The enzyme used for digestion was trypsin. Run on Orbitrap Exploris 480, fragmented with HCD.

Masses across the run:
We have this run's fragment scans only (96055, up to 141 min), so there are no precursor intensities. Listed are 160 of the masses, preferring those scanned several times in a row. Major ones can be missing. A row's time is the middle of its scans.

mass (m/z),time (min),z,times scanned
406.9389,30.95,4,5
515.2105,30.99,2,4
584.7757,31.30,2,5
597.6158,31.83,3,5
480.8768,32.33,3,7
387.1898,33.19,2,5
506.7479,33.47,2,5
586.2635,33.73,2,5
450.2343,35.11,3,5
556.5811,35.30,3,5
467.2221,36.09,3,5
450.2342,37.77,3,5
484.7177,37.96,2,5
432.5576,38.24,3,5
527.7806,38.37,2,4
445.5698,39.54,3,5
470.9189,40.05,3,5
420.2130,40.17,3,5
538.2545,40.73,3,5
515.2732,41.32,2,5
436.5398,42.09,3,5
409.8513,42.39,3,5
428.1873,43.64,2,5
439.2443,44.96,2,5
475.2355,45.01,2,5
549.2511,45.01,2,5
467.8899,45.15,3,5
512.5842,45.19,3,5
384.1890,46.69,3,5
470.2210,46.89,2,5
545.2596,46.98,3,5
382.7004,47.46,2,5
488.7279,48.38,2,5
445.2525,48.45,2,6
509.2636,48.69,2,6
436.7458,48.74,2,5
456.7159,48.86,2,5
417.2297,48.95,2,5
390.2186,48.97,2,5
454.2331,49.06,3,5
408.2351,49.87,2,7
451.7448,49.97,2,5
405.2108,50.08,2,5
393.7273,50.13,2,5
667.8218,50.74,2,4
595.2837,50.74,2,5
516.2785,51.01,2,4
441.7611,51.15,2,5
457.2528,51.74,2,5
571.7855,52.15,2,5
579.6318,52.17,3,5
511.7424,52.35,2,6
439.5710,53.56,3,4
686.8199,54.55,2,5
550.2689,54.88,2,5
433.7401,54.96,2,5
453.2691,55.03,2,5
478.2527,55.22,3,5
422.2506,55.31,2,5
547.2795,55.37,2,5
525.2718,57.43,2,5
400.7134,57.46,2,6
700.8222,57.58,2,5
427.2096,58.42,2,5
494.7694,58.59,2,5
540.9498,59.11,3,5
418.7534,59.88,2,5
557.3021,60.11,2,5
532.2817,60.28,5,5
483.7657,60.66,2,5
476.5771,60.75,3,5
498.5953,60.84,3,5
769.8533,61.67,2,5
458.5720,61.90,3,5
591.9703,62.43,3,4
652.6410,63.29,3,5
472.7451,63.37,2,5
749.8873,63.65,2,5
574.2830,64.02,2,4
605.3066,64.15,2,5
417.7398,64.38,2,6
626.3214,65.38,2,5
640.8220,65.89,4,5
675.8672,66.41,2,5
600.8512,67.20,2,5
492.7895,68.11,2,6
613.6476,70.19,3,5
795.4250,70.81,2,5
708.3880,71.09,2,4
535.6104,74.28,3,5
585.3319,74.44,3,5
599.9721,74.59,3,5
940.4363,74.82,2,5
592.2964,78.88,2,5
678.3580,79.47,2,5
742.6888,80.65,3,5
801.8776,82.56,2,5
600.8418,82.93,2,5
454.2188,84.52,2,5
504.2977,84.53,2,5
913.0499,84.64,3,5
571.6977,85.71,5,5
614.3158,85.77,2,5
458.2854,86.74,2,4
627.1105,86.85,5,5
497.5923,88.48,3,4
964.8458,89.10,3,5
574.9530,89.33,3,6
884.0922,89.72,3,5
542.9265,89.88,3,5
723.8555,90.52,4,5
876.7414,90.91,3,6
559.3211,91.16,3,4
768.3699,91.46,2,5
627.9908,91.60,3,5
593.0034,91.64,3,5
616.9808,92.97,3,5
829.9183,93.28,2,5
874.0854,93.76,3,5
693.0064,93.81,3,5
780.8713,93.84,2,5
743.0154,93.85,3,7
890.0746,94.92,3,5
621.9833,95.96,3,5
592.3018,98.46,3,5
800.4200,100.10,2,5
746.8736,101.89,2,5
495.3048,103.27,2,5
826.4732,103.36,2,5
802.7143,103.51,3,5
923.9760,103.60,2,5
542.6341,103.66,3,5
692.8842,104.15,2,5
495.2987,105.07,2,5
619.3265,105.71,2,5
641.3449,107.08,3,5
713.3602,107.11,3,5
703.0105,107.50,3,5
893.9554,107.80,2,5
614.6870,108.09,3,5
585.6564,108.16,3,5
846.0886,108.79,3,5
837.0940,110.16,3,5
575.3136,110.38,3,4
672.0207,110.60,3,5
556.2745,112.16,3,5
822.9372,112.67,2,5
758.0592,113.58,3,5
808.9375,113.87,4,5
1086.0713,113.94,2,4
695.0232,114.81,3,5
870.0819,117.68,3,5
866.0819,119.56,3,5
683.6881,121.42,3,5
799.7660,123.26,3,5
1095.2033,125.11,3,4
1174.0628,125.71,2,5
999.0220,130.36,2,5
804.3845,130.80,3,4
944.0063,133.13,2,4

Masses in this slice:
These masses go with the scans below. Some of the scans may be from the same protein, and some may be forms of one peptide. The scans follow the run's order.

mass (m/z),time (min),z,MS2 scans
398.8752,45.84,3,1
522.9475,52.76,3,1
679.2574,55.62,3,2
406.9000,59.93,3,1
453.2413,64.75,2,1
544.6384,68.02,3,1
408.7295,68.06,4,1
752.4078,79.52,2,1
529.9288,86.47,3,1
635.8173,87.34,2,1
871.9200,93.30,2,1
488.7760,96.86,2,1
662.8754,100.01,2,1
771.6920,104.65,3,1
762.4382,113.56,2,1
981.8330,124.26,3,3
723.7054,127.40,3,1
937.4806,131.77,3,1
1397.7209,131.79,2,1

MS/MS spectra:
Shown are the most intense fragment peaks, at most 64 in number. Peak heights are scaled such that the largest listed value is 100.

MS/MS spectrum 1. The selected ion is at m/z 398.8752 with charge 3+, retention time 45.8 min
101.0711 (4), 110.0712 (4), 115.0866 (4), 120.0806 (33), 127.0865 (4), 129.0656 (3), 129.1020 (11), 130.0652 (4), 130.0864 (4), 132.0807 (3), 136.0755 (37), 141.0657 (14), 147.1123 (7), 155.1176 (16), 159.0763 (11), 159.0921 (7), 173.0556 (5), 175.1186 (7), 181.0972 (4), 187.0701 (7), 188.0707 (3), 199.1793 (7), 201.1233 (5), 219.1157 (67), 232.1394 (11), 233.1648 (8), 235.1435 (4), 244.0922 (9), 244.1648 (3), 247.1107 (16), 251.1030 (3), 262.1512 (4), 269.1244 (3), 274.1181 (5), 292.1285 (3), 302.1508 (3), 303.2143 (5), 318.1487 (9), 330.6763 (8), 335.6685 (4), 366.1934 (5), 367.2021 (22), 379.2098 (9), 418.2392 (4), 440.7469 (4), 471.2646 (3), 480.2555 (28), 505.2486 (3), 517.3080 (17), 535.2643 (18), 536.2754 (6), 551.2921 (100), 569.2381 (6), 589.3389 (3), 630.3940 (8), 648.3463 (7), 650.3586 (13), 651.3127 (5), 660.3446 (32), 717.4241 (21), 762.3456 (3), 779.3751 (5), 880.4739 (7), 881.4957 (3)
Candidate peptides:
* ADGAYSIVDRK, 0.99
Ions assigned:
- y1, 147.11
- y2, 303.21
- y3, 418.24
- y4, 517.31
- y5, 630.39
- y6, 717.42
- y7^2, 440.75
- b2, 187.07
- b3, 244.09
- y1-H2O, 129.10
- y1-NH3, 130.09
- a2, 159.08
- Imm-Y, 136.08
Apparently also in the isolation window: M[+15.9949]VATFGR (2+, m/z 399.20): y1 175.12, y2 232.14, b2 247.11, b3 318.15, y3 379.21, y4 480.26, y5 551.29, y6 650.36

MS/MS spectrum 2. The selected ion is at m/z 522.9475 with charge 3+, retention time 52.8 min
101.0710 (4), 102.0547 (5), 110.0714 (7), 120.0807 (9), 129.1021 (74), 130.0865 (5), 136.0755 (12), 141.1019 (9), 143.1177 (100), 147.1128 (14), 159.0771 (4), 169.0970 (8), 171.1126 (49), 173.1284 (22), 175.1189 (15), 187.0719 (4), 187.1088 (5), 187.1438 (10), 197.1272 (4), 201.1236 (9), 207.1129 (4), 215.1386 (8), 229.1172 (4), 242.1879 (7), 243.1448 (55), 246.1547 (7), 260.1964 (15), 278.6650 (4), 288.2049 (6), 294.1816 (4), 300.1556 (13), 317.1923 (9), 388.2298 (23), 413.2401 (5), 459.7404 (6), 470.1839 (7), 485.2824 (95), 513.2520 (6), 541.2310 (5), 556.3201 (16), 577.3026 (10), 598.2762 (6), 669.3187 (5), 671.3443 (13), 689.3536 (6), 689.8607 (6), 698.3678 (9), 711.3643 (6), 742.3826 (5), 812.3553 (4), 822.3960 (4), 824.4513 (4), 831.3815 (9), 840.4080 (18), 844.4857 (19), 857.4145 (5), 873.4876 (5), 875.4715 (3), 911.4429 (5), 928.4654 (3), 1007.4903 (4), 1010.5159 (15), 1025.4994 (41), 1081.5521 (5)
Candidate peptides:
* AVELKPADADAPAAAR picked at isotope +1, 0.99
Ions assigned:
- y1, 175.12
- y2, 246.15
- y3, 317.19
- y4, 388.23
- y5, 485.28
- y5^2, 243.14
- y6, 556.32
- y6^2, 278.67
- y7, 671.34
- y8, 742.38
- y9, 857.41
- y11, 1025.50
- y11^2, 513.25
- y12^2, 577.30
- y14^2, 698.37
- b2, 171.11
- b3, 300.16
- b4, 413.24
- b8, 824.45
- b10, 1010.52
- b11, 1081.55
- y11-H2O, 1007.49
- y14-H2O^2, 689.35
- a2, 143.12
- internal PA-CO, 141.10
- internal AD-CO, 159.08
- internal PA, 169.10
- internal AD, 187.07
- internal VE-CO, 201.12
- internal VE, 229.12
- internal LK, 242.19
- Imm-E, 102.05
- y14-H2O^2 M+1, 689.86

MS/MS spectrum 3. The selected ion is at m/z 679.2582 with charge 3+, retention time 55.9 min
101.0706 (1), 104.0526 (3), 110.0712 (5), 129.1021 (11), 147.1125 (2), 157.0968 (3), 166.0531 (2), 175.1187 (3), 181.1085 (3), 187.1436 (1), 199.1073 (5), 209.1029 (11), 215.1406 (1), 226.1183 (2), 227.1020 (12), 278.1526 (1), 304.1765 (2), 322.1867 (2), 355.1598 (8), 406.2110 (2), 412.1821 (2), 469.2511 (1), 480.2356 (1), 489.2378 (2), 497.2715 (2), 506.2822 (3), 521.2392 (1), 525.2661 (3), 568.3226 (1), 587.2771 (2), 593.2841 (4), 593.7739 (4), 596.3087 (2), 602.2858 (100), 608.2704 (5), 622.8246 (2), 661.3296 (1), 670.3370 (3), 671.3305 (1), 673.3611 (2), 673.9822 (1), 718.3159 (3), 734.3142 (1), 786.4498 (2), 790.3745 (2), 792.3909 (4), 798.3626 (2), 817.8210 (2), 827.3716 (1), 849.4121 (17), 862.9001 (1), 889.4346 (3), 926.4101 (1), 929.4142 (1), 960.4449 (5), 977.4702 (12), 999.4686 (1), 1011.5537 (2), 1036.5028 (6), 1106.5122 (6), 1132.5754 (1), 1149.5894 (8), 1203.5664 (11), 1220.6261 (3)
Candidate peptides: not identified

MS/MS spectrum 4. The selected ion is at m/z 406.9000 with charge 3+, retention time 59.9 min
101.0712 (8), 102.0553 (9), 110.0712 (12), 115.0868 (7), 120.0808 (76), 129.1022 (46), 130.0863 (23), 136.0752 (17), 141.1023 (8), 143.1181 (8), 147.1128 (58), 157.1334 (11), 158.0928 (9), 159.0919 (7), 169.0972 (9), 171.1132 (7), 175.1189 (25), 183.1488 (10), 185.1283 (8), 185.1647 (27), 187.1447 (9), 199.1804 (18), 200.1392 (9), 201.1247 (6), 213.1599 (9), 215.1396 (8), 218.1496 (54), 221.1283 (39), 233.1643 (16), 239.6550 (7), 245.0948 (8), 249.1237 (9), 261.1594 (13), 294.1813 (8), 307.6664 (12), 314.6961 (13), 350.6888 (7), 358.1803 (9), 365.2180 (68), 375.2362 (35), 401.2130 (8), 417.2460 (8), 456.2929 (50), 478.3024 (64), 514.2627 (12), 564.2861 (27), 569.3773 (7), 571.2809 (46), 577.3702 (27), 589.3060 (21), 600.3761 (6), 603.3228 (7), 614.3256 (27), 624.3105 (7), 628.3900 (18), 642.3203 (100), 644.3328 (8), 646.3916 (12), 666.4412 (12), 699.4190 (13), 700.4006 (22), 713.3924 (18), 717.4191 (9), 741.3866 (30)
Candidate peptides:
* LREDGAVIFAK, 0.99
Ions assigned:
- y1, 147.11
- y2, 218.15
- y3, 365.22
- y4, 478.30
- y4^2, 239.66
- y5, 577.37
- b4, 514.26
- b5, 571.28
- b6, 642.32
- b7, 741.39
- y1-H2O, 129.10
- y1-NH3, 130.09
- y2-H2O, 200.14
- y2-NH3, 201.12
- b4-NH3^2, 249.12
- b6-H2O, 624.31
- a6, 614.33
- a7, 713.39
- internal AV-CO, 143.12
- internal AV, 171.11
- internal VI-CO, 185.16
- internal VI, 213.16
- internal IF-CO, 233.16
- internal IF, 261.16
- Imm-E, 102.06
- Imm-F, 120.08

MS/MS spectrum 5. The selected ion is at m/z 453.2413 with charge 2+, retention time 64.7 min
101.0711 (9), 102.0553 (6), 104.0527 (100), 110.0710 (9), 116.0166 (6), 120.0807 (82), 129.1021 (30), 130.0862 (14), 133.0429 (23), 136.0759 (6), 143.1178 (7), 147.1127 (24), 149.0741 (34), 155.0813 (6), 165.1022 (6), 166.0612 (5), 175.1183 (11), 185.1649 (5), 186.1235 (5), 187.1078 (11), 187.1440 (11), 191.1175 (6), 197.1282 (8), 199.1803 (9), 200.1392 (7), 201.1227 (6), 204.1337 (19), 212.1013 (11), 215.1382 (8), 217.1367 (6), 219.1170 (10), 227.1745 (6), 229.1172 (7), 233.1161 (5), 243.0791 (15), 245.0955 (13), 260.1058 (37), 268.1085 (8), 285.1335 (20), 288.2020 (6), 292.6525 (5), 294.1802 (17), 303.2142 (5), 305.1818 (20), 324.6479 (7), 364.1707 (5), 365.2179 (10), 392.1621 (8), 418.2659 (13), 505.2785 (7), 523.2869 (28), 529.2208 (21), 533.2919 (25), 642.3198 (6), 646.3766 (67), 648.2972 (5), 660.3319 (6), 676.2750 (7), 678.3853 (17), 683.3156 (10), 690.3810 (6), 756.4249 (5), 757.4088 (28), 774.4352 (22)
Candidate peptides:
* MQIDLTGK, 0.99
Ions assigned:
- y1, 147.11
- y2, 204.13
- y3, 305.18
- y4, 418.27
- y5, 533.29
- y6, 646.38
- y7, 774.44
- b2, 260.11
- y1-H2O, 129.10
- y1-NH3, 130.09
- y2-H2O, 186.12
- y2-NH3, 187.11
- y4-NH3^2, 201.12
- y7-H2O, 756.42
- y7-NH3, 757.41
- b2-NH3, 243.08
- internal LT-CO, 187.14
- internal LT-H2O, 197.13
- internal LT, 215.14
- internal ID, 229.12
- Imm-Q, 101.07
- Imm-M, 104.05
Apparently also in the isolation window: FHPM[+15.9949]FC[+57.0215]GTAFK (3+, m/z 453.54): b2 285.13, y2 294.18, y3 365.22, y5 523.29, b4 529.22, y6 683.32

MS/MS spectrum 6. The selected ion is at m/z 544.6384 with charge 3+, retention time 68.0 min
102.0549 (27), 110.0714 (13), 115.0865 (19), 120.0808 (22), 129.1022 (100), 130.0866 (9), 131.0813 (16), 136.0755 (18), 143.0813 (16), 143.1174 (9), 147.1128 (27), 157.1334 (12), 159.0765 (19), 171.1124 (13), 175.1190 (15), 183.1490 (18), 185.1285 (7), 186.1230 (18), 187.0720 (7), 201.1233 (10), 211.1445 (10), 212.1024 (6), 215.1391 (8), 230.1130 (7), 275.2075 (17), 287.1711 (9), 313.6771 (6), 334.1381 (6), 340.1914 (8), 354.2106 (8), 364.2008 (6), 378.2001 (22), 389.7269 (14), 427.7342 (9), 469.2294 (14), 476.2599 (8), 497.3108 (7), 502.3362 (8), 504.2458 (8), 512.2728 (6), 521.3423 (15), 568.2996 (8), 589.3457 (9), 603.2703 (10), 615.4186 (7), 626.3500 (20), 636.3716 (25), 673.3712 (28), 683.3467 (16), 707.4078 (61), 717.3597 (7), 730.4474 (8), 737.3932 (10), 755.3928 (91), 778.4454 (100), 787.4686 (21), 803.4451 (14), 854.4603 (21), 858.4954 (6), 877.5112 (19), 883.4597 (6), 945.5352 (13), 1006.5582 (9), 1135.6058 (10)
Candidate peptides:
* TGKPIEEVAADFVKK, 0.99
Ions assigned:
- y1, 147.11
- y2, 275.21
- y4, 521.34
- y5, 636.37
- y6, 707.41
- y6^2, 354.21
- y7, 778.45
- y7^2, 389.73
- y8, 877.51
- y9, 1006.56
- y10, 1135.61
- y10^2, 568.30
- y12^2, 673.37
- b2, 159.08
- b3, 287.17
- b5, 497.31
- b6, 626.35
- b6^2, 313.68
- b7, 755.39
- b7^2, 378.20
- b8, 854.46
- b8^2, 427.73
- y1-H2O, 129.10
- y1-NH3, 130.09
- a2, 131.08
- internal VA-CO, 143.12
- internal VA, 171.11
- internal PI-CO, 183.15
- internal GK, 186.12
- internal AD, 187.07
- internal PI, 211.14
- internal ADF, 334.14
- internal PIEE, 469.23
- Imm-E, 102.05
- Imm-F, 120.08
Apparently also in the isolation window: AASAGDILITR (2+, m/z 544.31): b2 143.08, y1 175.12, b3 230.11, y4 502.34, y5 615.42, y6 730.45, y7 787.47, y9 945.54

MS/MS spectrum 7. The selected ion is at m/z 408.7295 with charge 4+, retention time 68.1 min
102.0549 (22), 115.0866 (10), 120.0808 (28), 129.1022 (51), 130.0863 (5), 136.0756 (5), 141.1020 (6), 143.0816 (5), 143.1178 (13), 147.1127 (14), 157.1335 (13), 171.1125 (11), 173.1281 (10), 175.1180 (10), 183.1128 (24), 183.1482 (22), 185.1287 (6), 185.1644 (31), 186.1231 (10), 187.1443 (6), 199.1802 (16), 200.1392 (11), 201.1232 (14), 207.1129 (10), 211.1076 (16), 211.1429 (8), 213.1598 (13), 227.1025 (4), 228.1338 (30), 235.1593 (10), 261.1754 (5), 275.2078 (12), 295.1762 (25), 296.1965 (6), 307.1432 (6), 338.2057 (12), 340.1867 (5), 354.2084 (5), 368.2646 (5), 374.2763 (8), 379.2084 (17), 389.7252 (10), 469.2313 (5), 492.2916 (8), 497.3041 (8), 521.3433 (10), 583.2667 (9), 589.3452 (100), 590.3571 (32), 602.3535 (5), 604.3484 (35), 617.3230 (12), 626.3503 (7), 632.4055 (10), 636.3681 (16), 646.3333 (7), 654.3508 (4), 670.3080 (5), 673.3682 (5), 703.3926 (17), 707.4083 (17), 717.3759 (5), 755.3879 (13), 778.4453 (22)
The same neutral mass as scan 6, in a different charge state and at about the same time. The peaks in common include scan 6's y2, y4, y5, y6, y6^2, y7, y7^2 and y12^2.
Candidate peptides:
* TGKPIEEVAADFVKK, 0.99
Ions assigned:
- y1, 147.11
- y2, 275.21
- y3, 374.28
- y4, 521.34
- y4^2, 261.18
- y5, 636.37
- y6, 707.41
- y6^2, 354.21
- y7, 778.45
- y7^2, 389.73
- y10^3, 379.21
- y12^2, 673.37
- b5, 497.30
- b6, 626.35
- b7, 755.39
- y1-H2O, 129.10
- y1-NH3, 130.09
- internal PIE, 340.19
- internal PIEE, 469.23
- Imm-E, 102.05
- Imm-F, 120.08

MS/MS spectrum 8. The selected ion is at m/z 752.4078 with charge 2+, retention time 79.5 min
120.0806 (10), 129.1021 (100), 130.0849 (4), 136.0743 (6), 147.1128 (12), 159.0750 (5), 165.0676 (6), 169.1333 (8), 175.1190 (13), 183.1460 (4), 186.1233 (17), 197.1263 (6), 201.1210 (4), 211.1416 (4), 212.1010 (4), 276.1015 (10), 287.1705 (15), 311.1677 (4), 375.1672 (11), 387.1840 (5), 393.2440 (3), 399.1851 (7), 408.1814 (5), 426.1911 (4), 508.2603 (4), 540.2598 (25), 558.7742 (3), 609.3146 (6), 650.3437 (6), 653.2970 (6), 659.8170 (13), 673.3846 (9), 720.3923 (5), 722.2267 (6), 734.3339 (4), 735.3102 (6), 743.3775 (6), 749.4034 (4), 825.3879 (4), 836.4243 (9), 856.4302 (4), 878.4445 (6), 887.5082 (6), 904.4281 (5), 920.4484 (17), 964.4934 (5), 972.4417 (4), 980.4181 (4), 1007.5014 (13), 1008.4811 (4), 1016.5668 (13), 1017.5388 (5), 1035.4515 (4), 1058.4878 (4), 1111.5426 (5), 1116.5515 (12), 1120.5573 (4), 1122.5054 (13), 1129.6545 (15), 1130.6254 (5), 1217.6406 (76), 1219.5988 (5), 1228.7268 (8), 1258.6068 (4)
Relative to scan 7, this peptide measures about 128.09 Da lighter. Recurring here: scan 7's y1. Shifted by that mass, divided by the ion's charge: that scan's y7 to 650.34 (y6 here), y12^2 to 609.31 (y11^2 here).
Candidate peptides:
* TGKPIEEVAADFVK, 0.99
Ions assigned:
- y1, 147.11
- y3, 393.24
- y6, 650.34
- y7, 749.40
- y8, 878.44
- y9, 1007.50
- y10, 1120.56
- y11, 1217.64
- y11^2, 609.31
- y12^2, 673.38
- b2, 159.08
- b3, 287.17
- b11, 1111.54
- b12, 1258.61
- y1-H2O, 129.10
- y1-NH3, 130.08
- Imm-F, 120.08

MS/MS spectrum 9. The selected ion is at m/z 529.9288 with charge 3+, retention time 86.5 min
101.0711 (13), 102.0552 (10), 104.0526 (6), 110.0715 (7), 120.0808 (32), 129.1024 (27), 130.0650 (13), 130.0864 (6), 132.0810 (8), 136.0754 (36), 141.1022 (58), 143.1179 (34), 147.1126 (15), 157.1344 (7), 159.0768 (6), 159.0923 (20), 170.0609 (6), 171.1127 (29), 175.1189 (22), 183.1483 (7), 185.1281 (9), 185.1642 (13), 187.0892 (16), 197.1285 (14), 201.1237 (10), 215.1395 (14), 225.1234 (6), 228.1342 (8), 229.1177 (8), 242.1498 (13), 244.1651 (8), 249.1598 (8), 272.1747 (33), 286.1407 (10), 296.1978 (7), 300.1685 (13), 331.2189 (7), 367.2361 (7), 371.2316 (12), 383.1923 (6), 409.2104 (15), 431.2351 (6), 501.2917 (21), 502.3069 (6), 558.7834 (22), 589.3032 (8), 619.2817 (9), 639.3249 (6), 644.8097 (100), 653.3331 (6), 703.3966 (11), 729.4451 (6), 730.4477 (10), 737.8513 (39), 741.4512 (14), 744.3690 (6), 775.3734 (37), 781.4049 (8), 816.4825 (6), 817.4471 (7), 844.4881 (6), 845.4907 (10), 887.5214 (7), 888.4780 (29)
Candidate peptides:
* LWGDIADLDEERR, 0.99
Ions assigned:
- y1, 175.12
- y2, 331.22
- y4, 589.30
- y6^2, 409.21
- y9^2, 558.78
- y11^2, 644.81
- y12^2, 737.85
- b2, 300.17
- a2, 272.17
- internal GDI, 286.14
- Imm-E, 102.06
- Imm-W, 159.09

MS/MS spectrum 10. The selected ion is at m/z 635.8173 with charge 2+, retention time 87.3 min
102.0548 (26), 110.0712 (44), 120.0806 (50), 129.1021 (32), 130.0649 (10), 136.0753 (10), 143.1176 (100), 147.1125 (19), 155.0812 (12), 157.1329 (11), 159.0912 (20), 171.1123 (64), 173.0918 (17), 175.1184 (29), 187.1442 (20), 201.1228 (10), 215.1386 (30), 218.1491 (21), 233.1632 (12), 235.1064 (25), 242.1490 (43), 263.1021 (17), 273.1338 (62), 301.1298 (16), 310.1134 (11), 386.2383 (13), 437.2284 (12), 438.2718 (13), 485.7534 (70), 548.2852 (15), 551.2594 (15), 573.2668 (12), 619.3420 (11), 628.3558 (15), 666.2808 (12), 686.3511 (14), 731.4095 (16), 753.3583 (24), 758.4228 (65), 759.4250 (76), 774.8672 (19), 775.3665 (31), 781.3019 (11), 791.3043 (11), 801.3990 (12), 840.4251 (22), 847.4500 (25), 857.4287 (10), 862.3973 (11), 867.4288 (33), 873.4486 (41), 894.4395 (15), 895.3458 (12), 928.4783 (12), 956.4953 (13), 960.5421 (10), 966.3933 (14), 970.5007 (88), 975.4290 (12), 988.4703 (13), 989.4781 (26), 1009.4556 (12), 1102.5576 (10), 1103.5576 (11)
Candidate peptides:
* NWPPLMAAGDAK, 0.90
Ions assigned:
- y1, 147.11
- y2, 218.15
- y9, 873.45
- y9^2, 437.23
- y10, 970.50
- y10^2, 485.75
- b2, 301.13
- y1-H2O, 129.10
- y2-NH3, 201.12
- a2, 273.13
- Imm-W, 159.09
Apparently also in the isolation window: AVALHGDHLDDPLEIMR (3+, m/z 634.66): b2 171.11, y1 175.12, b3 242.15, y4 548.29, y6 758.42, b8 801.40, y8 988.47

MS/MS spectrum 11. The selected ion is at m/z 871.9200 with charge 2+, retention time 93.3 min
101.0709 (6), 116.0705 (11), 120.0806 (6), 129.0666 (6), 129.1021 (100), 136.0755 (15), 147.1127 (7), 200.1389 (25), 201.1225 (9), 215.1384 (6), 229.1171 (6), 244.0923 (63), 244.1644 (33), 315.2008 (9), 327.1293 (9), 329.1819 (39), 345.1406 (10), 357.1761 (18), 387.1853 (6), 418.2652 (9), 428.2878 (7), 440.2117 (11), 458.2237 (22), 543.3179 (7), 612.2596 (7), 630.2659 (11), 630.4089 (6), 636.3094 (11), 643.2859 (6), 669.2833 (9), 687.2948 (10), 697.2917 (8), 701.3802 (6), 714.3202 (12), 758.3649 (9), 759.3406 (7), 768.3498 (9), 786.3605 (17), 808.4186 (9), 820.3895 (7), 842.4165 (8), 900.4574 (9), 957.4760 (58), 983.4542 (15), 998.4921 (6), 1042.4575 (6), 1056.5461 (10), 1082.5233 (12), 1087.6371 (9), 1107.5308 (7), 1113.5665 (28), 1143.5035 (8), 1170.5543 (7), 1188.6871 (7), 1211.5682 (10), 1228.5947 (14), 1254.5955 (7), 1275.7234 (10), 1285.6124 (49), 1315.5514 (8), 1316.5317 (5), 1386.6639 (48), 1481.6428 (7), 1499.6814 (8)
Candidate peptides:
* AGDITGDGVGGNWDLAKP, 0.99
Ions assigned:
- y1, 116.07
- y2, 244.16
- y3, 315.20
- y4, 428.29
- y5, 543.32
- y8, 900.46
- y9, 957.48
- y10, 1056.55
- y11, 1113.57
- y12, 1228.59
- y13, 1285.61
- y14, 1386.66
- b2, 129.07
- b3, 244.09
- b4, 357.18
- b5, 458.22
- b7, 630.27
- b8, 687.29
- b9, 786.36
- b14, 1315.55
- b16, 1499.68
- y12-NH3, 1211.57
- b5-H2O, 440.21
- b7-H2O, 612.26
- b8-H2O, 669.28
- b9-H2O, 768.35
- a2, 101.07
- a4, 329.18
- a9, 758.36
- internal AK, 200.14
- internal DI-CO, 201.12
- internal IT, 215.14
- internal DI, 229.12
- internal GDIT, 387.19
Apparently also in the isolation window: AIHQDAPSYVEQSTESQILVTGIK (3+, m/z 872.12): y1 147.11, y4 418.27, b6 636.31, b8 820.39, b9 983.45, b10 1082.52, y10 1087.64, y11 1188.69

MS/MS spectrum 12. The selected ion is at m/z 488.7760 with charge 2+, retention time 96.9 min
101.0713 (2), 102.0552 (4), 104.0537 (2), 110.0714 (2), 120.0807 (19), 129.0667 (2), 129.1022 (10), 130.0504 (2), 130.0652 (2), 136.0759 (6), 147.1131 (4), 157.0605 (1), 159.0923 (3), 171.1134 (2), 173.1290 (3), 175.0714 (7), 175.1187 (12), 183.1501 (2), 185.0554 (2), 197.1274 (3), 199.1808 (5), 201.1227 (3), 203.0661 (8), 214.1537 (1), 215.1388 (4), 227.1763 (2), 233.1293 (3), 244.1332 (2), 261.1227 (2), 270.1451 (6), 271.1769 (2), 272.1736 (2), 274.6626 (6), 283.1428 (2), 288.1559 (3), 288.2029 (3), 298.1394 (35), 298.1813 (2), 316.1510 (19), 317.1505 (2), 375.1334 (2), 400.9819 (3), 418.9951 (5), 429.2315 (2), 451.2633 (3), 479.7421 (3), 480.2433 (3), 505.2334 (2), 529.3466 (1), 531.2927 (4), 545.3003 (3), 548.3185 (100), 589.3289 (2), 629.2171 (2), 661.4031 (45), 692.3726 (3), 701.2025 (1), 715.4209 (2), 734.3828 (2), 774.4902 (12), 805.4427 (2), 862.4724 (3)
Candidate peptides:
* DSILPYIR, 0.99
Ions assigned:
- y1, 175.12
- y2, 288.20
- y3, 451.26
- y4, 548.32
- y4^2, 274.66
- y5, 661.40
- y6, 774.49
- b2, 203.07
- b3, 316.15
- b4, 429.23
- y2-NH3, 271.18
- y4-NH3, 531.29
- b2-H2O, 185.06
- b3-H2O, 298.14
- a2, 175.07
- a3, 288.16
- internal SI-CO, 173.13
- internal IL-CO, 199.18
- internal SI, 201.12
- internal IL, 227.18
- internal PY-CO, 233.13
- internal PY, 261.12
- Imm-Y, 136.08

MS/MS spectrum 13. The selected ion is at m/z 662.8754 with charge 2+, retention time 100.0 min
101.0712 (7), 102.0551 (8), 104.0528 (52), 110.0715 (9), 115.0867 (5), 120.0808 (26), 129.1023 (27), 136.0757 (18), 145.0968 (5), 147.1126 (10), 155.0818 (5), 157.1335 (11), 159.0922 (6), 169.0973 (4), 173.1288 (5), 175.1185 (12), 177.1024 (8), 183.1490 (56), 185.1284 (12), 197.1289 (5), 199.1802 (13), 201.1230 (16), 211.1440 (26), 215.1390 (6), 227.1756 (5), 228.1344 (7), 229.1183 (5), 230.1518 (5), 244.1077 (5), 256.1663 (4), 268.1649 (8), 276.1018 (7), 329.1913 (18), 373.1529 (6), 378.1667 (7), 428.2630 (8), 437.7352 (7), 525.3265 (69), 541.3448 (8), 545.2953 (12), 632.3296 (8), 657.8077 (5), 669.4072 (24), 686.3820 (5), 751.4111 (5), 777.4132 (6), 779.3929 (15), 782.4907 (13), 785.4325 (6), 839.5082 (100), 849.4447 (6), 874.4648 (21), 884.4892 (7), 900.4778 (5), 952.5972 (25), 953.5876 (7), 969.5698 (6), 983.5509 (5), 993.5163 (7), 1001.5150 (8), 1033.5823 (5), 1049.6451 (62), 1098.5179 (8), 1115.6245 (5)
Candidate peptides:
* SGMPIGLQIVGPR, 0.99
Ions assigned:
- y1, 175.12
- y3, 329.19
- y4, 428.26
- y5, 541.34
- y6, 669.41
- y7, 782.49
- y8, 839.51
- y9, 952.60
- y10, 1049.65
- y10^2, 525.33
- b3, 276.10
- b4, 373.15
- internal GP, 155.08
- internal PI-CO, 183.15
- internal PI, 211.14
- internal PIG, 268.16
- Imm-Q, 101.07
- Imm-M, 104.05

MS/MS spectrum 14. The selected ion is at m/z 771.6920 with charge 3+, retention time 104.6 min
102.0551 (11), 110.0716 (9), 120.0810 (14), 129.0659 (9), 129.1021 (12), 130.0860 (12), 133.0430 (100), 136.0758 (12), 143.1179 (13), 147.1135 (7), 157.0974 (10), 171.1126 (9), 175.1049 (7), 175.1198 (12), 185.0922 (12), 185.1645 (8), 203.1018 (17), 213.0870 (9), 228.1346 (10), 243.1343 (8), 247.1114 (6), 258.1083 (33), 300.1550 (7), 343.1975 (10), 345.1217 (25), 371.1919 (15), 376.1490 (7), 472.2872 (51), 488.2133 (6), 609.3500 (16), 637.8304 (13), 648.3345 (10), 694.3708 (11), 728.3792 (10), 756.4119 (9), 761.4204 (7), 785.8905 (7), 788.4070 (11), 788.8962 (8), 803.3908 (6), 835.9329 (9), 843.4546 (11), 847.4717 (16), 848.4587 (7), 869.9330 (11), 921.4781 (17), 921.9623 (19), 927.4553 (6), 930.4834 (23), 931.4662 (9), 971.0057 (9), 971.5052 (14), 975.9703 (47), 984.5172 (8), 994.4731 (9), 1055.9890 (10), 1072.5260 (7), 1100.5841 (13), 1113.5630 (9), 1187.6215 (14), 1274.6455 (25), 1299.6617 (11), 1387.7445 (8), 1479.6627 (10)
Candidate peptides:
* TTC[+57.0215]PDYGMLSSGLSSFHPLSR, 0.99
Ions assigned:
- y1, 175.12
- y4, 472.29
- y5, 609.35
- y6, 756.41
- y7, 843.45
- y8, 930.48
- y10, 1100.58
- y11, 1187.62
- y12, 1274.65
- y12^2, 637.83
- y13, 1387.74
- y13^2, 694.37
- y15^2, 788.41
- y16^2, 869.93
- y17^2, 927.46
- y18^2, 975.97
- y19^2, 1055.99
- b2, 203.10
- y4-NH3^2, 228.13
- b2-H2O, 185.09
- b3-H2O, 345.12
- a2, 175.10
- internal GL-CO, 143.12
- internal GL, 171.11
- internal PD, 213.09
- internal PDY, 376.15
- Imm-H, 110.07
- Imm-F, 120.08
- Imm-C(cam), 133.04
- Imm-Y, 136.08

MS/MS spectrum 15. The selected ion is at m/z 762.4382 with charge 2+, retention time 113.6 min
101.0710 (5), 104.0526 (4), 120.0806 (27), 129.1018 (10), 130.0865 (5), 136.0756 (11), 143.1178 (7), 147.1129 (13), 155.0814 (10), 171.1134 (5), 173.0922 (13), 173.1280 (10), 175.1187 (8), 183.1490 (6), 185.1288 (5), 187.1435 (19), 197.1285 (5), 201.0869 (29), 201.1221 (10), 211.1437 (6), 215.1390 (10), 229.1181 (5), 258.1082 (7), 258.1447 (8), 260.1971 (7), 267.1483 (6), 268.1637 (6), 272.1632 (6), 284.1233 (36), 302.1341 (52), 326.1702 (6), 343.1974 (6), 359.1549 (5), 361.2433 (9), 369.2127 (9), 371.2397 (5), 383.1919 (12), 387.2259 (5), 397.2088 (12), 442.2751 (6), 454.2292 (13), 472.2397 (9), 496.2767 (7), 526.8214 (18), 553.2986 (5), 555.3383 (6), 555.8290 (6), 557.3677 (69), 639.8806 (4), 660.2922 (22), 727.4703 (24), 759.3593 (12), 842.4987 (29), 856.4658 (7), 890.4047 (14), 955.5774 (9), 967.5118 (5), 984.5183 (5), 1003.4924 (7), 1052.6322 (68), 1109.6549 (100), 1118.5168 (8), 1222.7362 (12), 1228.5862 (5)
Candidate peptides:
* AETLGPLDGIPVTLK, 0.99
Ions assigned:
- y1, 147.11
- y2, 260.20
- y3, 361.24
- y5, 557.37
- y7, 727.47
- y8, 842.50
- y9, 955.58
- y10, 1052.63
- y10^2, 526.82
- y11, 1109.65
- y12, 1222.74
- b2, 201.09
- b3, 302.13
- b5, 472.24
- b10, 967.51
- y1-H2O, 129.10
- y1-NH3, 130.09
- b3-H2O, 284.12
- b4-H2O, 397.21
- b5-H2O, 454.23
- a2, 173.09
- internal LG-CO, 143.12
- internal GP, 155.08
- internal LG, 171.11
- internal VT-CO, 173.13
- internal PL-CO, 183.15
- internal TL-CO, 187.14
- internal PV, 197.13
- internal VT, 201.12
- internal PL, 211.14
- internal TL, 215.14
- internal LD, 229.12
- internal LGP, 268.16
- internal PLD, 326.17
- internal TLGP, 369.21
- internal GPLD, 383.19
- internal PLDGI, 496.28

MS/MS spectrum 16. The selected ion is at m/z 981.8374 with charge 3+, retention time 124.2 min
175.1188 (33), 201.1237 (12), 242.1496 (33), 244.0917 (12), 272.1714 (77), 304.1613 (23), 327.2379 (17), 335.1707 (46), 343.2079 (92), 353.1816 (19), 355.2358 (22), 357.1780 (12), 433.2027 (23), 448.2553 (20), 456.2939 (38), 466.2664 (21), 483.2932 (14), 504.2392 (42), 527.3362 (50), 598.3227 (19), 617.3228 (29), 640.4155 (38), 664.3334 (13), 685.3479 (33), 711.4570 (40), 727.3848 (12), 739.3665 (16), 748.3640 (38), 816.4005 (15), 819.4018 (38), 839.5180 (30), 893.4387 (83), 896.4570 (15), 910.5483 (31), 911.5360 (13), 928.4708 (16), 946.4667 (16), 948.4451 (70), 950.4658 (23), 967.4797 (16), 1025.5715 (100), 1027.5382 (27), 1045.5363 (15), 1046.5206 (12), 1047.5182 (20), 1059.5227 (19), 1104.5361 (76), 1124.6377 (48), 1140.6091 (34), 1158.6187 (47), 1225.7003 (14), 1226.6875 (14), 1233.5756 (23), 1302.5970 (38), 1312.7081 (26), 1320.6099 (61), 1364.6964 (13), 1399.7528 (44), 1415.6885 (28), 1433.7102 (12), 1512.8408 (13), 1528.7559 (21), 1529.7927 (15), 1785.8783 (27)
Candidate peptides:
* MVGTGVTVNSVLPGPTLSEGVEAMLAEER, 0.99
Ions assigned:
- y1, 175.12
- y2, 304.16
- y3, 433.20
- y4, 504.24
- y5, 617.32
- y6, 748.36
- y7, 819.40
- y8, 948.45
- y9, 1047.52
- y10, 1104.54
- y11, 1233.58
- y12, 1320.61
- y15^2, 816.40
- y17, 1785.88
- y17^2, 893.44
- b10, 946.47
- b11, 1045.54
- b12, 1158.62
- y12-H2O, 1302.60
- y13-H2O, 1415.69
- b8-H2O, 727.38
- b12-H2O, 1140.61
- internal VT, 201.12
- internal PGPT, 353.18
- internal GVEA, 357.18
- internal PGPTL, 466.27

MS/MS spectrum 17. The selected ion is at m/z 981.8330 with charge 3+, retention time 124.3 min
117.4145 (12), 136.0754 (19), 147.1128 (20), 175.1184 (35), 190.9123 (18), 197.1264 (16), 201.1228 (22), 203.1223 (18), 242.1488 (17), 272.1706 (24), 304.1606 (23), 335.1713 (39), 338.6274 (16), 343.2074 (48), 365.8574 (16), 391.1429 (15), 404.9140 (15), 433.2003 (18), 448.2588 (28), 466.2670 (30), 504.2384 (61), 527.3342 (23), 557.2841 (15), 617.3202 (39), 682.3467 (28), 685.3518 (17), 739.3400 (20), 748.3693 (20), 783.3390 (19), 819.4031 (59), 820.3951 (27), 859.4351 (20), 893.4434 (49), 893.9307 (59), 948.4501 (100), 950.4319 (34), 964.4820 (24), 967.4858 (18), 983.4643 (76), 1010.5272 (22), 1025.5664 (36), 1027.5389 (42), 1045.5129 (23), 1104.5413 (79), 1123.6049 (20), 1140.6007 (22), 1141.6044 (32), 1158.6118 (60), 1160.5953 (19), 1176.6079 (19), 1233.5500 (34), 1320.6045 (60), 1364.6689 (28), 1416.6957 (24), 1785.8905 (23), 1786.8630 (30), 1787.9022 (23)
Same precursor as scan 16 and at about the same time. Shared peaks include scan 16's y5, y6, y7, y8, y10, y12, y17 and y17^2.
Candidate peptides:
* MVGTGVTVNSVLPGPTLSEGVEAMLAEER, 0.90
Ions assigned:
- y1, 175.12
- y2, 304.16
- y3, 433.20
- y4, 504.24
- y5, 617.32
- y6, 748.37
- y7, 819.40
- y8, 948.45
- y10, 1104.54
- y12, 1320.60
- y17, 1785.89
- y17^2, 893.44
- b9, 859.44
- b12, 1158.61
- y13-NH3, 1416.70
- b11-H2O, 1027.54
- b12-H2O, 1140.60
- b12-NH3, 1141.60
- a2, 203.12
- internal VT, 201.12
- internal PGPTL, 466.27

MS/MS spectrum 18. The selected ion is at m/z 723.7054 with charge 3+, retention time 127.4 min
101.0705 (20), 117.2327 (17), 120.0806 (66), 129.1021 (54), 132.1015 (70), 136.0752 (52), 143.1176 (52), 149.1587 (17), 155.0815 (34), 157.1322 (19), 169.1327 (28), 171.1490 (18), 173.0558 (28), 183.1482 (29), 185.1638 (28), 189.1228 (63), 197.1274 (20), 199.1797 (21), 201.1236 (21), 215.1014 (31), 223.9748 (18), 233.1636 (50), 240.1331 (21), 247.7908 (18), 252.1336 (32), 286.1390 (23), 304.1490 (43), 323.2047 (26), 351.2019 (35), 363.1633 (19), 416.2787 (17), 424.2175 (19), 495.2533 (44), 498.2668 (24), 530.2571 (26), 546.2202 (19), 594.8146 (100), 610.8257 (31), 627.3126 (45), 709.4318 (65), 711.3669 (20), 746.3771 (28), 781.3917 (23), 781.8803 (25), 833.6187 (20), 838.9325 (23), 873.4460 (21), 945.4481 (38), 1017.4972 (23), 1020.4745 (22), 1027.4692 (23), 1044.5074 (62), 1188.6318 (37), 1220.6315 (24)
Candidate peptides: unknown
Part of the spectrum fits: GPPVFEGFNVVDGI (2+, m/z 723.87): y1 132.10, b2 155.08, y2 189.12, b3 252.13, y3 304.15, b4 351.20, b6 627.31, b9 945.45

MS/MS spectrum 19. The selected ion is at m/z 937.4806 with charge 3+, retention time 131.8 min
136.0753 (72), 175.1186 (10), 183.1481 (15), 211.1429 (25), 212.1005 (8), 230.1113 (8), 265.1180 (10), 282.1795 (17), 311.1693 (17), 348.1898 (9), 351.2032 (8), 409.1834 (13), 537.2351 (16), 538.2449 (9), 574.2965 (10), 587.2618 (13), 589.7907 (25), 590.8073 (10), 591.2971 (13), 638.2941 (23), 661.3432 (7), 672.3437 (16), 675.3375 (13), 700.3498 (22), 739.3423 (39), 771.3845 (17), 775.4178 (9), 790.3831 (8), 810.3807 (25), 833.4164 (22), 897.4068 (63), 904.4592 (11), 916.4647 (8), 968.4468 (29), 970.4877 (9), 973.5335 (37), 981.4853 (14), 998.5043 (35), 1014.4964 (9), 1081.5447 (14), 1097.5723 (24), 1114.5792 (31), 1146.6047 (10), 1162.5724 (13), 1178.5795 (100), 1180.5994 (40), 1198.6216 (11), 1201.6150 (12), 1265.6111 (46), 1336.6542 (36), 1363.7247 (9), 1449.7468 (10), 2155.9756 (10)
Candidate peptides:
* AASVEEIANLVTYLASPLASATTGASM[+15.9949]R, 0.99
Ions assigned:
- y1, 175.12
- y3, 409.18
- y5, 537.24
- y6, 638.29
- y7, 739.34
- y8, 810.38
- y9, 897.41
- y10, 968.45
- y11, 1081.54
- y12, 1178.58
- y12^2, 589.79
- y13, 1265.61
- y14, 1336.65
- y15, 1449.75
- b3, 230.11
- b6, 587.26
- b7, 700.35
- b8, 771.38
- b10, 998.50
- b11, 1097.57
- b12, 1198.62
- y6-CH4SO, 574.30
- y7-CH4SO, 675.34
- y12-CH4SO, 1114.58
- y13-CH4SO, 1201.62
- b3-H2O, 212.10
- b4-H2O, 311.17
- b10-NH3, 981.49
- b12-H2O, 1180.60
- internal PL-CO, 183.15
- internal PL, 211.14
- internal TY, 265.12
- internal PLA, 282.18
- internal YLA, 348.19
- Imm-Y, 136.08

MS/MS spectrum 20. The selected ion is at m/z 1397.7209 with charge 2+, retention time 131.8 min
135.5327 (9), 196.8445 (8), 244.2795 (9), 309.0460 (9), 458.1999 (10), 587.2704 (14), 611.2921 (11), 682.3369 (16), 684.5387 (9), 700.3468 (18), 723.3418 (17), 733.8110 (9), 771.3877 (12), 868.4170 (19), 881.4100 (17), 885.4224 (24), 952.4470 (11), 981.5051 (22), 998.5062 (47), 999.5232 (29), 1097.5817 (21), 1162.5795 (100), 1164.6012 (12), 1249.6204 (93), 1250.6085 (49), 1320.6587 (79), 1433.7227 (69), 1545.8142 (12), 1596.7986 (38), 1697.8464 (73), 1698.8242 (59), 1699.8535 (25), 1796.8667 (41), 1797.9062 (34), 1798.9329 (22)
Against scan 19, this peptide measures about 15.99 Da lighter. The peaks in common include scan 19's b6, b7, b8, b10 and b11. Moved by the same mass: that scan's y7 to 723.34, y9 to 881.41, y10 to 952.45, y12 to 1162.58, y13 to 1249.62.
Candidate peptides:
* AASVEEIANLVTYLASPLASATTGASMR, 0.99
Ions assigned:
- y7, 723.34
- y9, 881.41
- y10, 952.45
- y12, 1162.58
- y13, 1249.62
- y14, 1320.66
- y15, 1433.72
- y16, 1596.80
- y17, 1697.85
- b6, 587.27
- b7, 700.35
- b8, 771.39
- b9, 885.42
- b10, 998.51
- b11, 1097.58
- b15, 1545.81
- b7-H2O, 682.34
- b9-NH3, 868.42
- b10-NH3, 981.51

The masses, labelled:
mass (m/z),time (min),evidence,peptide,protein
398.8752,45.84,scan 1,ADGAYSIVDRK,Lipoprotein (Q1MEA5)
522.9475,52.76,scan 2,AVELKPADADAPAAAR picked at isotope +1,Amidase (Q1MMT8)
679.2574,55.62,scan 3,unknown,-
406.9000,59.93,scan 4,LREDGAVIFAK,Amidase (Q1MMT8)
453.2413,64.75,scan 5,MQIDLTGK,Short-chain dehydrogenase/reductase (Q1MGY0)
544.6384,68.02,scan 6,TGKPIEEVAADFVKK,Short-chain dehydrogenase/reductase (Q1MGY0)
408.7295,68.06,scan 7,TGKPIEEVAADFVKK,Short-chain dehydrogenase/reductase (Q1MGY0)
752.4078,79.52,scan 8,TGKPIEEVAADFVK,Short-chain dehydrogenase/reductase (Q1MGY0)
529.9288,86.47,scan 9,LWGDIADLDEERR,Amidase (Q1MMT8)
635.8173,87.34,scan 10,NWPPLMAAGDAK,Lipoprotein (Q1MEA5)
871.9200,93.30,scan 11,AGDITGDGVGGNWDLAKP,Lipoprotein (Q1MEA5)
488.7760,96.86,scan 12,DSILPYIR,Amidase (Q1MMT8)
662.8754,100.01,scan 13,SGMPIGLQIVGPR,Amidase (Q1MMT8)
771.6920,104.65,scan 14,TTC[+57.0215]PDYGMLSSGLSSFHPLSR,Amidase (Q1MMT8)
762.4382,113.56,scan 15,AETLGPLDGIPVTLK,Amidase (Q1MMT8)
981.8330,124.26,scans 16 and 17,MVGTGVTVNSVLPGPTLSEGVEAMLAEER,Short-chain dehydrogenase/reductase (Q1MGY0)
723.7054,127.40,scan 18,unknown,-
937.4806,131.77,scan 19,AASVEEIANLVTYLASPLASATTGASM[+15.9949]R,Short-chain dehydrogenase/reductase (Q1MGY0)
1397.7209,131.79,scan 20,AASVEEIANLVTYLASPLASATTGASMR,Short-chain dehydrogenase/reductase (Q1MGY0)

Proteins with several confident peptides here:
- Scans 1, 10 and 11: 3 peptides of Lipoprotein (RL3234, Q1MEA5, Rhizobium johnstonii). These scans cover residues 65-87 and 109-126 of its 126 residues.
- Scans 2, 4, 9, 12, 13, 14 and 15: 7 peptides of Amidase (RL0225, Q1MMT8, Rhizobium johnstonii). These scans cover residues 65-79, 95-142, 313-333 and 422-434 of its 463 residues.
- Scans 5, 6, 7, 8, 16, 17, 19 and 20: 5 peptides of Short-chain dehydrogenase/reductase (RL2295, Q1MGY0, Rhizobium johnstonii). These scans cover residues 1-8, 172-200, 203-217 and 227-254 of its 263 residues.